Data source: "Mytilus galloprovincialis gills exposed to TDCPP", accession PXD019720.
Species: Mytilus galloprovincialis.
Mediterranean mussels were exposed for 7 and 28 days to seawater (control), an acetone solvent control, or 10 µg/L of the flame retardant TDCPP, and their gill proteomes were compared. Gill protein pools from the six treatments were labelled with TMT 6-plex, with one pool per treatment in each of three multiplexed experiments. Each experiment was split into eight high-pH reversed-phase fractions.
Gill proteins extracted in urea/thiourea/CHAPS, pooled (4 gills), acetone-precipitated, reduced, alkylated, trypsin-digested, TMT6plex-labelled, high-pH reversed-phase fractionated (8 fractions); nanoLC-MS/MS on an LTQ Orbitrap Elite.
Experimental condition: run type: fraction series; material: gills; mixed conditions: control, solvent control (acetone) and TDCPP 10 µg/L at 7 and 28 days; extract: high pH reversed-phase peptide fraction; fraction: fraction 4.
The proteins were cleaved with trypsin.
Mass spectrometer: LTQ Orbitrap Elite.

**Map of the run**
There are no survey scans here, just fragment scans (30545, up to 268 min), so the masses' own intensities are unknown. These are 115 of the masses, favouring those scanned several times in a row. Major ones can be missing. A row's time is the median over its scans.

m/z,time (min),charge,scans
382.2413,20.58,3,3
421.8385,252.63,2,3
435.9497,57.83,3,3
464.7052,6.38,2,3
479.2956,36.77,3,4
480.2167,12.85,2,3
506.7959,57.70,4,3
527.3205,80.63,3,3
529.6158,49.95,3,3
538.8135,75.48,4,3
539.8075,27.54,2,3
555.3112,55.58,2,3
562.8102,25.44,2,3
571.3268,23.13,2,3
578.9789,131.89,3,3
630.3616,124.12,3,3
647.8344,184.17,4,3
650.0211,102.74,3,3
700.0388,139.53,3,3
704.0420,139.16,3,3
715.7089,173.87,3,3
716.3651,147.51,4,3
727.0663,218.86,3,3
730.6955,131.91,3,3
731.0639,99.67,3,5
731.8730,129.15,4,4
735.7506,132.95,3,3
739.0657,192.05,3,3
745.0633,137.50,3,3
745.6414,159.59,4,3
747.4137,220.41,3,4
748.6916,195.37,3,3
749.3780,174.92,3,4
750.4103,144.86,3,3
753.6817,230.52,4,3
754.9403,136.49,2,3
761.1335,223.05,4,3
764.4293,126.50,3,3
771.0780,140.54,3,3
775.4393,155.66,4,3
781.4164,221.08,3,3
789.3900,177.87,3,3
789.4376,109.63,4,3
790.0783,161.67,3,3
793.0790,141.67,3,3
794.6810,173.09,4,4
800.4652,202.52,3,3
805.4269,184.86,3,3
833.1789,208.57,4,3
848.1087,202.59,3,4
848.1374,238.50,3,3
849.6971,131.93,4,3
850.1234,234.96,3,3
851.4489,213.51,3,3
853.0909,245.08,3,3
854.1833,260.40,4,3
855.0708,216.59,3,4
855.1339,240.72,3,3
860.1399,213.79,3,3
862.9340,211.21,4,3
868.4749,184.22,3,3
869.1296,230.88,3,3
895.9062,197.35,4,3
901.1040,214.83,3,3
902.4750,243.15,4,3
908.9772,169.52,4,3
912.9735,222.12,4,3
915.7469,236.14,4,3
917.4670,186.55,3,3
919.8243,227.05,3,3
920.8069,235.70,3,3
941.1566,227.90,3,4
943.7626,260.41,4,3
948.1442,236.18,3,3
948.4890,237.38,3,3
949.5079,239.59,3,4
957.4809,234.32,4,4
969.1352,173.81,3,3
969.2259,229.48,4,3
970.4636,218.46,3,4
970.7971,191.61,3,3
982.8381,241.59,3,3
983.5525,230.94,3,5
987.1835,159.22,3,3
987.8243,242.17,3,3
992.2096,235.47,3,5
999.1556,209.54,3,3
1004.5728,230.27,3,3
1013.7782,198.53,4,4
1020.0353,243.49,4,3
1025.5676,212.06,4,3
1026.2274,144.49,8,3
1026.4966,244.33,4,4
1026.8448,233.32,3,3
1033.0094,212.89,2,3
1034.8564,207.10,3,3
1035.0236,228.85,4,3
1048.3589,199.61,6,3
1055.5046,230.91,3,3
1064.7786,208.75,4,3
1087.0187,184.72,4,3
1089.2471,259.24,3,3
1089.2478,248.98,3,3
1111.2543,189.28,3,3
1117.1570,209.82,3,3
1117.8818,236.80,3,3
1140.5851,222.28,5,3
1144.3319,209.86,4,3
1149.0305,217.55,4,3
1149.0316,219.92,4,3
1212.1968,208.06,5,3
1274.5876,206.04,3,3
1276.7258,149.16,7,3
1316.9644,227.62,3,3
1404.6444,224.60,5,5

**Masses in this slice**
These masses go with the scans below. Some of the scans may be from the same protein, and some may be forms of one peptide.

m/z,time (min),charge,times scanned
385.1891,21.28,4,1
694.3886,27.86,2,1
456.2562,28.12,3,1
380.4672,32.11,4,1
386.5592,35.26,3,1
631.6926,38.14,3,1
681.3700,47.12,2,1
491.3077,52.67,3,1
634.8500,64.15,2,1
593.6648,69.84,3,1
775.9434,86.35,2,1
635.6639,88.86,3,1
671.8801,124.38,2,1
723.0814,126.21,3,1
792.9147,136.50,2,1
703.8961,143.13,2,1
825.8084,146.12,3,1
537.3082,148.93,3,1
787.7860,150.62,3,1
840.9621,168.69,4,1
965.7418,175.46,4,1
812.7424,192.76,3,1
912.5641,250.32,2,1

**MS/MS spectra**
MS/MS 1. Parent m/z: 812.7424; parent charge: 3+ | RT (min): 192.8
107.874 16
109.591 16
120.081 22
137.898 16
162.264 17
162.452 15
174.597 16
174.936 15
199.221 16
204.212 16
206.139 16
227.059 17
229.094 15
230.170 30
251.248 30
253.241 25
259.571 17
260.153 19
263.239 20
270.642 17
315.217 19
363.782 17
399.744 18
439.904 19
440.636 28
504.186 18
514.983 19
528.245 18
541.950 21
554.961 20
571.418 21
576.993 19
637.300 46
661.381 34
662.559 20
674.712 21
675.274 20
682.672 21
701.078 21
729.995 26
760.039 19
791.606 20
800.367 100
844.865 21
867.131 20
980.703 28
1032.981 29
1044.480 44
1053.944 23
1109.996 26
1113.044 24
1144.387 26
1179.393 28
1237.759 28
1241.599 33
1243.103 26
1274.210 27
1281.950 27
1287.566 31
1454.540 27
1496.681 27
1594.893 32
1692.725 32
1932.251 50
Top hit: (tmt)-EYDYPFENLVFEGGGNK(tmt)
Assignment confidence: very likely
Source protein: Uncharacterized protein (MGAL_10B023592, A0A8B6C865)
Peak annotations:
120.081,imm F
230.170,whole tag
637.300,b3
661.381,y5
800.367,b4
1044.480,b6
1287.566,b8

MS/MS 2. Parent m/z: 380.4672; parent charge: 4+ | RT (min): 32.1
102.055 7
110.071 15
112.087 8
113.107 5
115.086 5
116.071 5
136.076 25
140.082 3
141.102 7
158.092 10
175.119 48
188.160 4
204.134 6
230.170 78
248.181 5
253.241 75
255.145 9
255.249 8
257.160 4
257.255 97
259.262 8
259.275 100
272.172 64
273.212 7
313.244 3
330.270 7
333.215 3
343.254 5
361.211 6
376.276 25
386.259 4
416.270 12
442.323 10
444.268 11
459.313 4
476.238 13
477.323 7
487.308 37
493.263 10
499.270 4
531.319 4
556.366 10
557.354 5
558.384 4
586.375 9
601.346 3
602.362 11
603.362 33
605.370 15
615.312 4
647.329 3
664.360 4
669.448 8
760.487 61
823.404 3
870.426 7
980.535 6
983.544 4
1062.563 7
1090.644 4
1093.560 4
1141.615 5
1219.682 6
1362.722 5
Top hit: (tmt)-MDREK(tmt)EPR
Assignment confidence: very likely
Source protein: Splicing factor, proline- and glutamine-rich (MGAL_10B093700, A0A8B6G424)
Peak annotations:
102.055,imm E
112.087,imm R-NH3
158.092,y1-NH3
175.119,y1
230.170,whole tag
255.145,y2-NH3
272.172,y2
333.215,a1
361.211,b1
476.238,b2
615.312,b3-NH3
664.360,b7-NH3++
1141.615,y7-NH3

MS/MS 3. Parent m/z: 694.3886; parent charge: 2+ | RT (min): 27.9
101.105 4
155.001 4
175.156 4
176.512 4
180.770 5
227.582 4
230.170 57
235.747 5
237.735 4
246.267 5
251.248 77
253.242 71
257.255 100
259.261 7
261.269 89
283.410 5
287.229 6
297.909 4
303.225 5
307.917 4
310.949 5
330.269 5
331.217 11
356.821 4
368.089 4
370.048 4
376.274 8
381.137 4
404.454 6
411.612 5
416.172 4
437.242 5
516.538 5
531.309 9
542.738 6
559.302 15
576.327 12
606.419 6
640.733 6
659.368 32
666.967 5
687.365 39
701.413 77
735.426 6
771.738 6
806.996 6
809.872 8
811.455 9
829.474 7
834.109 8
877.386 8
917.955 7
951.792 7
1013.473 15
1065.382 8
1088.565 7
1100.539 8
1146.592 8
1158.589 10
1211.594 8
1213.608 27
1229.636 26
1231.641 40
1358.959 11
Top hit: (tmt)-TNNQPNNK(tmt)
Assignment confidence: very likely
Source protein: Splicing factor, proline- and glutamine-rich (MGAL_10B093700, A0A8B6G424)
Peak annotations:
230.170,whole tag
303.225,a1
331.217,b1
376.274,y1
531.309,a3
559.302,b3
659.368,a4
687.365,b4
701.413,y4
829.474,y5

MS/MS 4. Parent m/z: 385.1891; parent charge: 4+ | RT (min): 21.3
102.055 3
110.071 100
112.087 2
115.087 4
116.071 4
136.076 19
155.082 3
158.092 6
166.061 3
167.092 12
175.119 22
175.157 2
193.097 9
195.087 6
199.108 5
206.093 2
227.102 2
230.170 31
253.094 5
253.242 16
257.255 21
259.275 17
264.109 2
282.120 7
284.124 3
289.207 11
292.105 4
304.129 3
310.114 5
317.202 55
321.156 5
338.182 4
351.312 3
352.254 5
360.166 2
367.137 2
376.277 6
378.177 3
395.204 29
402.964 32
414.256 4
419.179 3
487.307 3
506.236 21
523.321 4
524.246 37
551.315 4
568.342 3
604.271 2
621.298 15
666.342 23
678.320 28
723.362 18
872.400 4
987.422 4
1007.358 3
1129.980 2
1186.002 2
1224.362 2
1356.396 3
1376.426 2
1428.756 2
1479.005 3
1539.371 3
Top hit: (tmt)-SPHDGHGPEGYR
Assignment confidence: near certain
Source protein: Major facilitator superfamily (MFS) profile domain-containing protein (MGAL_10B029002, A0A8B6G4L0)
Peak annotations:
102.055,imm E
110.071,imm H
112.087,imm R-NH3
136.076,imm Y
155.082,internal-GP
158.092,y1-NH3
167.092,internal-GH-CO
175.119,y1
195.087,internal-GH
199.108,internal-PE-CO
227.102,internal-PE
230.170,whole tag
253.094,internal-HD
284.124,internal-GPE
289.207,a1
310.114,internal-HDG
317.202,b1
321.156,y2-NH3
338.182,y2
367.137,internal-DGHG
378.177,y3-NH3
395.204,y3
414.256,b2
506.236,y4-H2O
523.321,a3
524.246,y4
551.315,b3
604.271,y5-NH3
621.298,y5
666.342,b4
678.320,y6
723.362,b5
872.400,y8
987.422,y9

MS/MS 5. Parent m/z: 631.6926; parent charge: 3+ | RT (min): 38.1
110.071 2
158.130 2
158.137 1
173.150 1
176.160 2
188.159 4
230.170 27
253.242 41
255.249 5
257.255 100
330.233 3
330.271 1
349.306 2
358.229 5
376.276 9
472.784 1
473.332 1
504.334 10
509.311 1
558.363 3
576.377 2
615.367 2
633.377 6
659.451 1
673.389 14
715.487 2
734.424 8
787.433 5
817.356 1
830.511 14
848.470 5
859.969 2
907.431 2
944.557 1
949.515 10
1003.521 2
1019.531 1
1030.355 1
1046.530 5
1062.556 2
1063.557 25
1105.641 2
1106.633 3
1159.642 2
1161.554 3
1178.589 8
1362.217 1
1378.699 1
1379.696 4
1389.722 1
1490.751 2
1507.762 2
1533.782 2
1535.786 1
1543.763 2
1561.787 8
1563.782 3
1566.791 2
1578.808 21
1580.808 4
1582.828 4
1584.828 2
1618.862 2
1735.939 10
Top hit: (tmt)-QK(tmt)N(deam)NTNTEQK(tmt)
Assignment confidence: near certain
Source protein: Beta/gamma crystallin 'Greek key' domain-containing protein (MGAL_10B016810, A0A8B6BM26)
Peak annotations:
230.170,whole tag
330.233,a1
358.229,b1
376.276,y1
472.784,b4++
504.334,y2
615.367,y3-H2O
633.377,y3
715.487,b2
734.424,y4
830.511,b3
848.470,y5
944.557,b4
949.515,y6
1046.530,y7-NH3
1063.557,y7
1159.642,b6
1161.554,y8-NH3
1178.589,y8

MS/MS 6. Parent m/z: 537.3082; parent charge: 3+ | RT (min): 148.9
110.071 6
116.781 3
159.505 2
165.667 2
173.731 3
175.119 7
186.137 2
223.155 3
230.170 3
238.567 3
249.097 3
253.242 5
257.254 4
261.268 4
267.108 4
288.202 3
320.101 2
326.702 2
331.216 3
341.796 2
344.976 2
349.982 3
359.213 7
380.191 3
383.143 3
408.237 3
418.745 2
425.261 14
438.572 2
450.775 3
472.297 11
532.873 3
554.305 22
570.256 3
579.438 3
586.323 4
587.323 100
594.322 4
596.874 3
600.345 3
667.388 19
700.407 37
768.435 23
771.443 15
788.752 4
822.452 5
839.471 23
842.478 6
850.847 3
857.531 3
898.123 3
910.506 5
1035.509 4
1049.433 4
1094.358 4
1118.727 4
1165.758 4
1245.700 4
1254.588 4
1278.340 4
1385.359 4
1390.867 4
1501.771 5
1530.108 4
Top hit: (tmt)-EIDIAATLEHIR
Assignment confidence: near certain
Source protein: Receptor-type tyrosine-protein phosphatase N (MGAL_10B006503, A0A8B6FWD8)
Peak annotations:
110.071,imm H
175.119,y1
230.170,whole tag
249.097,internal-EH-H2O
267.108,internal-EH
288.202,y2
331.216,a1
359.213,b1
380.191,internal-LEH
408.237,y3-NH3
425.261,y3
472.297,b2
554.305,y4
587.323,b3
667.388,y5
700.407,b4
768.435,y6
771.443,b5
822.452,y7-NH3
839.471,y7
842.478,b6
910.506,y8

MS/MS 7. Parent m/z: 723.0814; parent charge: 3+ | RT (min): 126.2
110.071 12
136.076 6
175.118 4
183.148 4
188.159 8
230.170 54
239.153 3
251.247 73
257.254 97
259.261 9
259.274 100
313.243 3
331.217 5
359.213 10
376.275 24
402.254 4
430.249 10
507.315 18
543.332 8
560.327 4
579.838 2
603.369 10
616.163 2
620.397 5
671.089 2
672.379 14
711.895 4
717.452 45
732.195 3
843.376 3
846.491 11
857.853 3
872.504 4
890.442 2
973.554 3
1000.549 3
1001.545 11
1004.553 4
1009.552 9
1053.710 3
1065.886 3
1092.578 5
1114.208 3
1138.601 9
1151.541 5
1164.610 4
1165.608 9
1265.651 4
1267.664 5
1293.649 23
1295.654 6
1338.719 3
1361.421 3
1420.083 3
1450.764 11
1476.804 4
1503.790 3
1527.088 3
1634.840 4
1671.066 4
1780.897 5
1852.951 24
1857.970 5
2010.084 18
Top hit: (tmt)-EALEK(tmt)EYEPLMK(tmt)
Assignment confidence: near certain
Source protein: Heat shock protein 90kDa beta (MGAL_10B072105, A0A8B6BR27)
Peak annotations:
136.076,imm Y
230.170,whole tag
331.217,a1
359.213,b1
376.275,y1
402.254,a2
430.249,b2
507.315,y2
543.332,b3
579.838,b6++
603.369,y3-NH3
620.397,y3
672.379,b4
717.452,y4
846.491,y5
1009.552,y6
1138.601,y7
1450.764,b8

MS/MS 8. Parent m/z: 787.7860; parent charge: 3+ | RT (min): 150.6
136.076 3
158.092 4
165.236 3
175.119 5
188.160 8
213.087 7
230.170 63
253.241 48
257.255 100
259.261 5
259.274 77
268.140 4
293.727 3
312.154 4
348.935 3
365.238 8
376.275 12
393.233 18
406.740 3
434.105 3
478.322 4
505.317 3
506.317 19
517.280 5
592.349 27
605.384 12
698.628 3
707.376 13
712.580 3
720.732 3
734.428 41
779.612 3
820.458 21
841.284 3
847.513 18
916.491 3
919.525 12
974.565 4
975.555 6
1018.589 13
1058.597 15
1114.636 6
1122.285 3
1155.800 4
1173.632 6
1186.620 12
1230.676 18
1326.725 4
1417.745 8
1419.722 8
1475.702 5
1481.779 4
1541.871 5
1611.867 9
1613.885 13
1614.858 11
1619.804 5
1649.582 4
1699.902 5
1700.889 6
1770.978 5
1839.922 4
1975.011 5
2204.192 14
Top hit: (tmt)-YLVEIQRPDVVLDSEK(tmt)
Assignment confidence: near certain
Source protein: Death domain-containing protein (MGAL_10B071517, A0A8B6EMW5)
Peak annotations:
136.076,imm Y
230.170,whole tag
312.154,internal-PDV
365.238,a1
376.275,y1
393.233,b1
478.322,a2
505.317,y2
506.317,b2
592.349,y3
605.384,b3
707.376,y4
734.428,b4
820.458,y5
847.513,b5
919.525,y6
1018.589,y7
1114.636,b7-NH3
1230.676,y9
1326.725,b9-NH3
1541.871,b11

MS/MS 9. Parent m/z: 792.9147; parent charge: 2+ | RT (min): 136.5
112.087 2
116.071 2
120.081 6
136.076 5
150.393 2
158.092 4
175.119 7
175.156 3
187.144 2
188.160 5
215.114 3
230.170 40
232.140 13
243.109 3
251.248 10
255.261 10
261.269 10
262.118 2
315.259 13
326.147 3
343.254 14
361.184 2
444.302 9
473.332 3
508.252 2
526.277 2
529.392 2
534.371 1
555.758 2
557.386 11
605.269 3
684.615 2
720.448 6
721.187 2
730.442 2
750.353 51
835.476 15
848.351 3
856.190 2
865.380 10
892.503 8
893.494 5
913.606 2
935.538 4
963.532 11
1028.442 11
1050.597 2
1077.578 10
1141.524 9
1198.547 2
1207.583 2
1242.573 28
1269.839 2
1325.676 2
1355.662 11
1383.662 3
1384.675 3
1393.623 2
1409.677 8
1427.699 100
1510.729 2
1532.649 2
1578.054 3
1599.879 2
Top hit: (tmt)-ITLYDGANFEGR
Assignment confidence: near certain
Source protein: a variant or close relative of Beta/gamma crystallin 'Greek key' domain-containing protein (MGAL_10B016810, A0A8B6BM26)
Peak annotations:
112.087,imm R-NH3
120.081,imm F
136.076,imm Y
158.092,y1-NH3
175.119,y1
215.114,y2-NH3
230.170,whole tag
232.140,y2
243.109,internal-GAN
262.118,internal-NF
315.259,a1
343.254,b1
361.184,y3
444.302,b2
508.252,y4
529.392,a3
557.386,b3
605.269,y5-NH3
720.448,b4
750.353,y7
835.476,b5
848.351,y8-NH3
865.380,y8
892.503,b6
935.538,a7
963.532,b7
1028.442,y9
1077.578,b8
1141.524,y10
1242.573,y11

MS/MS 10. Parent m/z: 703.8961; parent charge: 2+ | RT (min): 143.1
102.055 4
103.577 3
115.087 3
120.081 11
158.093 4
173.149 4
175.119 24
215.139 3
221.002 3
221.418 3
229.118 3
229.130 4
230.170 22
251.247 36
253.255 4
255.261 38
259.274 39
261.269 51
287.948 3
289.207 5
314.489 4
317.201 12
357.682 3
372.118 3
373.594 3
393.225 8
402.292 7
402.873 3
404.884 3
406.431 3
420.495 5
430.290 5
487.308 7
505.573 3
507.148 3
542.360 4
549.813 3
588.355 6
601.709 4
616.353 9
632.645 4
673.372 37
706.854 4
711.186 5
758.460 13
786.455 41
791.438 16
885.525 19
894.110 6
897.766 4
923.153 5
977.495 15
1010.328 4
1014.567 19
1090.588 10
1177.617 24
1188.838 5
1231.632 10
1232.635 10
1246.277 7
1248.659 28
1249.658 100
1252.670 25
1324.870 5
Top hit: (tmt)-SIGEGLVEFAR
Assignment confidence: near certain
Source protein: Splicing factor, proline- and glutamine-rich (MGAL_10B093700, A0A8B6G424)
Peak annotations:
102.055,imm E
120.081,imm F
158.093,y1-NH3
175.119,y1
229.130,y2-NH3
230.170,whole tag
289.207,a1
317.201,b1
393.225,y3
402.292,a2
430.290,b2
487.308,b3
588.355,a4
616.353,b4
673.372,b5
758.460,a6
786.455,b6
791.438,y7
885.525,b7
1014.567,b8
1090.588,y10

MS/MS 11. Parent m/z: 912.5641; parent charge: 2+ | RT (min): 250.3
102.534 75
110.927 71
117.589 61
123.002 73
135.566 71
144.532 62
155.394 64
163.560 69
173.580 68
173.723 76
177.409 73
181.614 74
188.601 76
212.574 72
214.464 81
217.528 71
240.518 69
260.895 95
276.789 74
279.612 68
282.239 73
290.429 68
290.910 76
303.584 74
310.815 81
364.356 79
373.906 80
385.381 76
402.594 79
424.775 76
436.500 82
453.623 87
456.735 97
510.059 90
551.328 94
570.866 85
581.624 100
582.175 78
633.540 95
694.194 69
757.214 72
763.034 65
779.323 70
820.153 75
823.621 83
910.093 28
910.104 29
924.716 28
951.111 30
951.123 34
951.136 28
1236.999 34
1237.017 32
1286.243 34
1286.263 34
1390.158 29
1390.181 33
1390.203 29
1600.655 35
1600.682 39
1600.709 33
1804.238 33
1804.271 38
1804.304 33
Top hit: unassigned

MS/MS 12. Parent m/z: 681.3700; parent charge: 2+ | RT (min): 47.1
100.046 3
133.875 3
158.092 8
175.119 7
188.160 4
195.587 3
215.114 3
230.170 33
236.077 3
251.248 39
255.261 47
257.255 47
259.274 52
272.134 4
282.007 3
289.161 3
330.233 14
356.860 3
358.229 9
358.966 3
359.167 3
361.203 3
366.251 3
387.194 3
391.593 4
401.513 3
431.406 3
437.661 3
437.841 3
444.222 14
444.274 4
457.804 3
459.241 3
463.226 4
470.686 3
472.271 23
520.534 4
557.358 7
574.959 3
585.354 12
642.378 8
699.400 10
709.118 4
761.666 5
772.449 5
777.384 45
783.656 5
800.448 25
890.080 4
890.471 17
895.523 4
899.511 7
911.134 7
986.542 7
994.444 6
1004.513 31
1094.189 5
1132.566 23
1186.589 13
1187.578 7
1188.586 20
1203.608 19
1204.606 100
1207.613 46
Top hit: (tmt)-QNIGGTVSSGGR
Assignment confidence: near certain
Source protein: Uncharacterized protein (MGAL_10B038214, A0A8B6CNY4)
Peak annotations:
158.092,y1-NH3
175.119,y1
215.114,y2-NH3
230.170,whole tag
272.134,y3-NH3
289.161,y3
330.233,a1
358.229,b1
359.167,y4-NH3
444.274,a2
463.226,y5
472.271,b2
557.358,a3
585.354,b3
642.378,b4
699.400,b5
772.449,a6
777.384,y9
800.448,b6
890.471,y10
899.511,b7
986.542,b8
1004.513,y11

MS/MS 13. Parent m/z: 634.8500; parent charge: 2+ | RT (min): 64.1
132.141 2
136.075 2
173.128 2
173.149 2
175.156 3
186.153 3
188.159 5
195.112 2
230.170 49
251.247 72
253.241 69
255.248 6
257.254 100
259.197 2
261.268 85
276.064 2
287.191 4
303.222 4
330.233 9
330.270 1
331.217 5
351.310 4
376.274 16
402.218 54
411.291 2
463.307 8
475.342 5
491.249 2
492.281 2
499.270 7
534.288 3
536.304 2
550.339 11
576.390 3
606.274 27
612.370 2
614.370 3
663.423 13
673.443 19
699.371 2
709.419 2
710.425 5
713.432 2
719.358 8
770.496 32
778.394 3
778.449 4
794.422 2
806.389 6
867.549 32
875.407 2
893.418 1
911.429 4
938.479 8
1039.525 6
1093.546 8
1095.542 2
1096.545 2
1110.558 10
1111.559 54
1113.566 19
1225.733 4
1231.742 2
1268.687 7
Top hit: (tmt)-TC(cam)DLSSK(tmt)
Assignment confidence: very likely
Source protein: GDP-mannose 4,6 dehydratase (MGAL_10B025326, A0A8B6F978)
Peak annotations:
230.170,whole tag
303.222,a1
331.217,b1
376.274,y1
463.307,y2
491.249,b2
550.339,y3
606.274,b3
663.423,y4
719.358,b4
778.394,a5
778.449,y5
806.389,b5
875.407,b6-H2O
893.418,b6
938.479,y6
1268.687,prec

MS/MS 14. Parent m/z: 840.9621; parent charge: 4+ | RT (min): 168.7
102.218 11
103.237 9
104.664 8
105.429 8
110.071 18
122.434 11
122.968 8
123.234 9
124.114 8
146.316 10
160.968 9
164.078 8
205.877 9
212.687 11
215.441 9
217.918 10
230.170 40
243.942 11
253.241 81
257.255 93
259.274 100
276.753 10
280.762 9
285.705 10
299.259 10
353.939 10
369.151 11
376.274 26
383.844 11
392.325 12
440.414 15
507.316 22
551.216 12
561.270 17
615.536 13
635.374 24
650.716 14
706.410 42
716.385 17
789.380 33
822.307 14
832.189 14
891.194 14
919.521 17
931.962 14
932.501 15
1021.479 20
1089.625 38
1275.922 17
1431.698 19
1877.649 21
Top hit: (tmt)-TDDEVVAREEEAIK(tmt)LDGLNVAQMK(tmt)
Assignment confidence: very likely
Source protein: Heat shock protein 90kDa beta (MGAL_10B072105, A0A8B6BR27)
Peak annotations:
230.170,whole tag
376.274,y1
507.316,y2
561.270,b3
635.374,y3
706.410,y4
789.380,b5
919.521,y6
1089.625,y8

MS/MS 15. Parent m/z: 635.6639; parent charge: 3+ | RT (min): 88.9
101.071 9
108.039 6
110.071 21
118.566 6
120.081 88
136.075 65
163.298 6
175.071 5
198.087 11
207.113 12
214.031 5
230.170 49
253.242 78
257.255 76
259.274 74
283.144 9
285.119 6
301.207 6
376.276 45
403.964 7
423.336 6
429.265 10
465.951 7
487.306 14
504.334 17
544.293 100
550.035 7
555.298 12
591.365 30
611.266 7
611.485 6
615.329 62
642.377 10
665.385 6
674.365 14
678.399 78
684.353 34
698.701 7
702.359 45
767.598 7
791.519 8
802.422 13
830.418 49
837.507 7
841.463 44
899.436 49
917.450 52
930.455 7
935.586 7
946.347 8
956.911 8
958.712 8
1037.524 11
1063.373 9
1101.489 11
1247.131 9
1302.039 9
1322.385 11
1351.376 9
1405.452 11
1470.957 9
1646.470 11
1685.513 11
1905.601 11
Top hit: (tmt)-AQDASQSFYSSQK(tmt)
Assignment confidence: near certain
Source protein: Heat shock protein 90kDa beta (MGAL_10B072105, A0A8B6BR27)
Peak annotations:
101.071,imm Q
120.081,imm F
136.075,imm Y
175.071,internal-SS
230.170,whole tag
301.207,b1
376.276,y1
429.265,b2
487.306,y2-NH3
504.334,y2
544.293,b3
591.365,y3
615.329,b4
674.365,a5
678.399,y4
684.353,b5-H2O
702.359,b5
802.422,a6
830.418,b6
841.463,y5
899.436,b7-H2O
917.450,b7

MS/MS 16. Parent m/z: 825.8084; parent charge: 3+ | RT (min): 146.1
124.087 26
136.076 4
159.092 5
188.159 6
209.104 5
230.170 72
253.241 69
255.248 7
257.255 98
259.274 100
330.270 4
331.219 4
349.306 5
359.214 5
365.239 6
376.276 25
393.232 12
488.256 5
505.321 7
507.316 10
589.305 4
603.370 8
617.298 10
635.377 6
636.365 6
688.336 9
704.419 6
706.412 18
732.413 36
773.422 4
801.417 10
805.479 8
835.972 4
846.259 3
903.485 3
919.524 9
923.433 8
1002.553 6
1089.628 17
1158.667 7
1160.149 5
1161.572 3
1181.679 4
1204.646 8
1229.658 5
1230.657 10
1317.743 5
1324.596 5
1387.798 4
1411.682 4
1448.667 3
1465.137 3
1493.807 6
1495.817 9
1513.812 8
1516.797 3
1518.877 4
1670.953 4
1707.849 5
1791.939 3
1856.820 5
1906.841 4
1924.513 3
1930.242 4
Compared with scan 14, the neutral mass is about 885.42 Da lighter. Recurring here: scan 14's y1, y2, y3, y4, y6 and y8.
Top hit: (tmt)-EEEAIK(tmt)LDGLNVAQMK(tmt)
Assignment confidence: near certain
Source protein: Heat shock protein 90kDa beta (MGAL_10B072105, A0A8B6BR27)
Peak annotations:
230.170,whole tag
331.219,a1
359.214,b1
376.276,y1
488.256,b2
507.316,y2
589.305,a3
617.298,b3
635.377,y3
688.336,b4
706.412,y4
773.422,a5
801.417,b5
805.479,y5
835.972,b11++
919.524,y6
1089.628,y8
1158.667,b6
1204.646,y9
1317.743,y10

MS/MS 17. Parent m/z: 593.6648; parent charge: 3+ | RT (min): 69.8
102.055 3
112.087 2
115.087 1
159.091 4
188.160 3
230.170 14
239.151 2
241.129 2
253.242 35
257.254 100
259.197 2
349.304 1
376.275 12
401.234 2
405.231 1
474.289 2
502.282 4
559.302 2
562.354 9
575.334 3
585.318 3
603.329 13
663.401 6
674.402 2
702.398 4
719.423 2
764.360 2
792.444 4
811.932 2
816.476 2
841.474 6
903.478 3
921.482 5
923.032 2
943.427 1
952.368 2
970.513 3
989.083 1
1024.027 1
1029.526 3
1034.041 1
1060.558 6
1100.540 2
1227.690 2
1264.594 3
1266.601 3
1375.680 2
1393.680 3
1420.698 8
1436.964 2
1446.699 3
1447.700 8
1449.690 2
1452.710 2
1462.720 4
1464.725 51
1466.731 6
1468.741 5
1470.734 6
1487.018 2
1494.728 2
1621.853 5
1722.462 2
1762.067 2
Top hit: (tmt)-GNTTVREETWK(tmt)
Assignment confidence: near certain
Source protein: Beta/gamma crystallin 'Greek key' domain-containing protein (MGAL_10B016810, A0A8B6BM26)
Peak annotations:
102.055,imm E
112.087,imm R-NH3
159.091,imm W
230.170,whole tag
259.197,a1
376.275,y1
401.234,b2
474.289,a3
502.282,b3
562.354,y2
575.334,a4
585.318,b4-H2O
603.329,b4
663.401,y3
674.402,a5
702.398,b5
792.444,y4
841.474,b6-NH3
903.478,y5-H2O
921.482,y5
970.513,b7-NH3
1060.558,y6-NH3

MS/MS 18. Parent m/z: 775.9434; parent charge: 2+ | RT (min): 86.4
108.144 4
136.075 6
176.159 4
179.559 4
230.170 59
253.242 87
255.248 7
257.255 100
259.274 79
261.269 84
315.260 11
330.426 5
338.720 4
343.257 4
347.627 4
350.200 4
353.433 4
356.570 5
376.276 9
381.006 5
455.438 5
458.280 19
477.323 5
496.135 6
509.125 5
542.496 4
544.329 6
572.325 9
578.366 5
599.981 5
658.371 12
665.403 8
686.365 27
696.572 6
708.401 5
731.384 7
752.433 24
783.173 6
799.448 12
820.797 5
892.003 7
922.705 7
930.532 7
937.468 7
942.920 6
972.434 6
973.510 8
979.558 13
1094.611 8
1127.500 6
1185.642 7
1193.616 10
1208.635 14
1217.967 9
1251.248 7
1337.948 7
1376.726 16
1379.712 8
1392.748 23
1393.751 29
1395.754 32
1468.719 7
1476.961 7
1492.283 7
Top hit: (tmt)-LDNNISSTTK(tmt)
Assignment confidence: near certain
Source protein: Transportin-3 (MGAL_10B075461, A0A8B6E227)
Peak annotations:
230.170,whole tag
315.260,a1
343.257,b1
376.276,y1
458.280,b2
477.323,y2
544.329,a3
572.325,b3
578.366,y3
658.371,a4
665.403,y4
686.365,b4
752.433,y5
799.448,b5
973.510,b7
979.558,y7
1208.635,y9

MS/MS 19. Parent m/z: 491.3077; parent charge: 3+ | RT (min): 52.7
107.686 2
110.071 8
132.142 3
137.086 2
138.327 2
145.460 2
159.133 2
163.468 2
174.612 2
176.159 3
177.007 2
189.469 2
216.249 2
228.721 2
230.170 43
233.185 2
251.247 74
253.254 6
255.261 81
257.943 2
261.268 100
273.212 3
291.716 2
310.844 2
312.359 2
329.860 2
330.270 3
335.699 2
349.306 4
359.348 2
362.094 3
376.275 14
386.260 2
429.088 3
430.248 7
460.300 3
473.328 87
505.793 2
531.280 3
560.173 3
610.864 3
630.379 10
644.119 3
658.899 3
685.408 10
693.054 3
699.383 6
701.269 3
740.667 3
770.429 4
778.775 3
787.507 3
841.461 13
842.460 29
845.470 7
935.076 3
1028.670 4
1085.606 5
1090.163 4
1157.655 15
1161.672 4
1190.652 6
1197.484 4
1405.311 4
Top hit: (tmt)-AEK(tmt)PDPK(tmt)
Assignment confidence: toss-up
Source protein: Uncharacterized protein (MGAL_10B038214, A0A8B6CNY4), if the peptide is right
Peak annotations:
230.170,whole tag
273.212,a1
376.275,y1
430.248,b2
473.328,y2
685.408,y4
787.507,b3

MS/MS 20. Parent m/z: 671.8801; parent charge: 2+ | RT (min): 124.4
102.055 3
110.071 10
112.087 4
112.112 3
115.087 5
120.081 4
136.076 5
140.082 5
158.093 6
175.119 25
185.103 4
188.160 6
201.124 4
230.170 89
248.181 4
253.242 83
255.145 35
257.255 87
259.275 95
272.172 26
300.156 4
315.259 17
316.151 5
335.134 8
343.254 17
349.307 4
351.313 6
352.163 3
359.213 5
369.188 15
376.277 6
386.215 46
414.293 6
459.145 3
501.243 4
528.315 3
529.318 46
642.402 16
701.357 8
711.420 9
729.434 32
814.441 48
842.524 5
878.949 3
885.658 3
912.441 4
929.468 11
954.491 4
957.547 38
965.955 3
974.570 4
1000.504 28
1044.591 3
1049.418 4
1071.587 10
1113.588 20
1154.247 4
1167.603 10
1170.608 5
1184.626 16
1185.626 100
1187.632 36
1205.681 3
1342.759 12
Top hit: (tmt)-LADLSLDNPR
Assignment confidence: near certain
Source protein: Major facilitator superfamily (MFS) profile domain-containing protein (MGAL_10B029002, A0A8B6G4L0)
Peak annotations:
112.087,imm R-NH3
158.093,y1-NH3
175.119,y1
230.170,whole tag
255.145,y2-NH3
272.172,y2
300.156,internal-ADL
315.259,a1
316.151,internal-DLS
343.254,b1
369.188,y3-NH3
386.215,y3
414.293,b2
501.243,y4
529.318,b3
642.402,b4
701.357,y6
711.420,b5-H2O
729.434,b5
814.441,y7
842.524,b6
912.441,y8-NH3
929.468,y8
957.547,b7
1000.504,y9
1071.587,b8
1342.759,prec

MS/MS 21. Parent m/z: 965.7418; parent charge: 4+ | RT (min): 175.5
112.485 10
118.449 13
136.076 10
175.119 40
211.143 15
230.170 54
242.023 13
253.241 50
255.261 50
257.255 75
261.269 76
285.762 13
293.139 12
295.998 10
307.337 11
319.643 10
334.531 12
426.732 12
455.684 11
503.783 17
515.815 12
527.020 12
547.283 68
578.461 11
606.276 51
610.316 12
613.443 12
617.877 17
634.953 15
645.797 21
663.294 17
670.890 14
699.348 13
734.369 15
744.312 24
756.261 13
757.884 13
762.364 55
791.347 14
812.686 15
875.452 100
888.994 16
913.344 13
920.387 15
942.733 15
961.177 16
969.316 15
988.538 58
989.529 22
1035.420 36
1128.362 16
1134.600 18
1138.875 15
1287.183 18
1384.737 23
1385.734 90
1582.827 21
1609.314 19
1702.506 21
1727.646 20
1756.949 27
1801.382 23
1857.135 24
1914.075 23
Top hit: (tmt)-C(cam)TDGVLLLTAYPRPIMVEPVDVRDEEDGVSER
Assignment confidence: very likely
Source protein: Splicing factor, proline- and glutamine-rich (MGAL_10B093700, A0A8B6G424)
Peak annotations:
136.076,imm Y
175.119,y1
230.170,whole tag
547.283,y5
606.276,b3
645.797,y11++
663.294,b4
734.369,a5
762.364,b5
791.347,y7
875.452,b6
920.387,y8
988.538,b7
1035.420,y9

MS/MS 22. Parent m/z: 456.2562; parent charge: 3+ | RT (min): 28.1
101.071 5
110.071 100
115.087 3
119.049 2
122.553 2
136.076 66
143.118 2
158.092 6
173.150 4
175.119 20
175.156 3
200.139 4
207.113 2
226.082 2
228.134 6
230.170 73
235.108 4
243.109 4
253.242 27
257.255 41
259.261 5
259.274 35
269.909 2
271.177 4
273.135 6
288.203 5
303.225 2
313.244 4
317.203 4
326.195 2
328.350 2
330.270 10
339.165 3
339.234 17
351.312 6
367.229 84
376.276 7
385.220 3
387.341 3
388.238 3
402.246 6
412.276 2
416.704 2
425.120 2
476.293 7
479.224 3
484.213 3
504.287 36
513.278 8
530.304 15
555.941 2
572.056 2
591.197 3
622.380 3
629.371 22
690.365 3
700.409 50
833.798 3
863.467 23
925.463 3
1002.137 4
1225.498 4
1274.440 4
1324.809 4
Top hit: (tmt)-HHYAVQNLR
Assignment confidence: near certain
Source protein: Transportin-3 (MGAL_10B075461, A0A8B6E227)
Peak annotations:
101.071,imm Q
110.071,imm H
136.076,imm Y
158.092,y1-NH3
175.119,y1
200.139,internal-VQ-CO
207.113,internal-YA-CO
228.134,internal-VQ
230.170,whole tag
235.108,internal-YA
243.109,internal-QN
271.177,y2-NH3
288.203,y2
339.234,a1
367.229,b1
385.220,y3-NH3
402.246,y3
476.293,a2
504.287,b2
513.278,y4-NH3
530.304,y4
629.371,y5
700.409,y6
863.467,y7

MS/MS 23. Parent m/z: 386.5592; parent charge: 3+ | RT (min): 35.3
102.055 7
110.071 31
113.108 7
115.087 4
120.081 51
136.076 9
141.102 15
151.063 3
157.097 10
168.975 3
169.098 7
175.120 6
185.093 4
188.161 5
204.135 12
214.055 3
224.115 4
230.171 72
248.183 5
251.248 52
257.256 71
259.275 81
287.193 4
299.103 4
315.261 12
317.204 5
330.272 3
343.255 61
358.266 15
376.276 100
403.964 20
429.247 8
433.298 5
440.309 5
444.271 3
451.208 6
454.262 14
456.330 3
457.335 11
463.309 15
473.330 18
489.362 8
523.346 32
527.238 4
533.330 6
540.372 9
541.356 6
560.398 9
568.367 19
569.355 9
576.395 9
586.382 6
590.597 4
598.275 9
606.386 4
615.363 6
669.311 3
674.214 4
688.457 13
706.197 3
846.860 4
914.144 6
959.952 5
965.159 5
Top hit: FANHGAAIK(tmt)
Assignment confidence: near certain
Source protein: Splicing factor, proline- and glutamine-rich (MGAL_10B093700, A0A8B6G424)
Peak annotations:
110.071,imm H
120.081,imm F
230.171,whole tag
358.266,y1-H2O
376.276,y1
489.362,y2
527.238,b5
560.398,y3
598.275,b6
669.311,b7
688.457,y5

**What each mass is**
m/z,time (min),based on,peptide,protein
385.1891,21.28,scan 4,(tmt)-SPHDGHGPEGYR,Major facilitator superfamily (MFS) profile domain-containing protein (A0A8B6G4L0)
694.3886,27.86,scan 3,(tmt)-TNNQPNNK(tmt),"Splicing factor, proline- and glutamine-rich (A0A8B6G424)"
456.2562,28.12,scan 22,(tmt)-HHYAVQNLR,Transportin-3 (A0A8B6E227)
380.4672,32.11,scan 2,(tmt)-MDREK(tmt)EPR,"Splicing factor, proline- and glutamine-rich (A0A8B6G424)"
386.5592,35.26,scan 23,FANHGAAIK(tmt),"Splicing factor, proline- and glutamine-rich (A0A8B6G424)"
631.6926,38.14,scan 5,(tmt)-QK(tmt)N(deam)NTNTEQK(tmt),Beta/gamma crystallin 'Greek key' domain-containing protein (A0A8B6BM26)
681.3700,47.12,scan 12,(tmt)-QNIGGTVSSGGR,Uncharacterized protein (A0A8B6CNY4)
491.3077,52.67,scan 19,(tmt)-AEK(tmt)PDPK(tmt) (only a guess),"Uncharacterized protein (A0A8B6CNY4), if the peptide is right"
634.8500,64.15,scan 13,(tmt)-TC(cam)DLSSK(tmt),"GDP-mannose 4,6 dehydratase (A0A8B6F978)"
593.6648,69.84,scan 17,(tmt)-GNTTVREETWK(tmt),Beta/gamma crystallin 'Greek key' domain-containing protein (A0A8B6BM26)
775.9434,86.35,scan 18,(tmt)-LDNNISSTTK(tmt),Transportin-3 (A0A8B6E227)
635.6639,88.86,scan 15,(tmt)-AQDASQSFYSSQK(tmt),Heat shock protein 90kDa beta (A0A8B6BR27)
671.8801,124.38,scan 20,(tmt)-LADLSLDNPR,Major facilitator superfamily (MFS) profile domain-containing protein (A0A8B6G4L0)
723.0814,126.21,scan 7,(tmt)-EALEK(tmt)EYEPLMK(tmt),Heat shock protein 90kDa beta (A0A8B6BR27)
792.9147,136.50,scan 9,(tmt)-ITLYDGANFEGR,a variant or close relative of Beta/gamma crystallin 'Greek key' domain-containing protein (A0A8B6BM26)
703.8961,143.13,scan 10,(tmt)-SIGEGLVEFAR,"Splicing factor, proline- and glutamine-rich (A0A8B6G424)"
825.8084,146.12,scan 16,(tmt)-EEEAIK(tmt)LDGLNVAQMK(tmt),Heat shock protein 90kDa beta (A0A8B6BR27)
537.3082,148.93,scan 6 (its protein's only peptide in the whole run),(tmt)-EIDIAATLEHIR,Receptor-type tyrosine-protein phosphatase N (A0A8B6FWD8) (rests on one peptide)
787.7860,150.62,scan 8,(tmt)-YLVEIQRPDVVLDSEK(tmt),Death domain-containing protein (A0A8B6EMW5)
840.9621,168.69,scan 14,(tmt)-TDDEVVAREEEAIK(tmt)LDGLNVAQMK(tmt),Heat shock protein 90kDa beta (A0A8B6BR27)
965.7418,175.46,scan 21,(tmt)-C(cam)TDGVLLLTAYPRPIMVEPVDVRDEEDGVSER,"Splicing factor, proline- and glutamine-rich (A0A8B6G424)"
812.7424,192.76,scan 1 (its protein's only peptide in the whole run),(tmt)-EYDYPFENLVFEGGGNK(tmt),Uncharacterized protein (A0A8B6C865) (rests on one peptide)
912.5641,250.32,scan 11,unlabelled,-

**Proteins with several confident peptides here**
- Scans 2, 3, 10, 21 and 23: 5 peptides of Splicing factor, proline- and glutamine-rich (MGAL_10B093700, A0A8B6G424). These scans cover residues 9-16, 195-203, 239-249, 260-291 and 301-308 of its 366 residues.
- Scans 4 and 20: 2 peptides of Major facilitator superfamily (MFS) profile domain-containing protein (MGAL_10B029002, A0A8B6G4L0). These scans cover residues 317-338 of its 801 residues.
- Scans 5, 9 and 17: 3 peptides of Beta/gamma crystallin 'Greek key' domain-containing protein (MGAL_10B016810, A0A8B6BM26) or of its close relatives.
- Scans 7, 14, 15 and 16: 4 peptides of Heat shock protein 90kDa beta (MGAL_10B072105, A0A8B6BR27). These scans cover residues 48-71, 617-628 and 678-690 of its 1209 residues.
- Scans 18 and 22: 2 peptides of Transportin-3 (MGAL_10B075461, A0A8B6E227). These scans cover residues 837-846 and 894-902 of its 906 residues.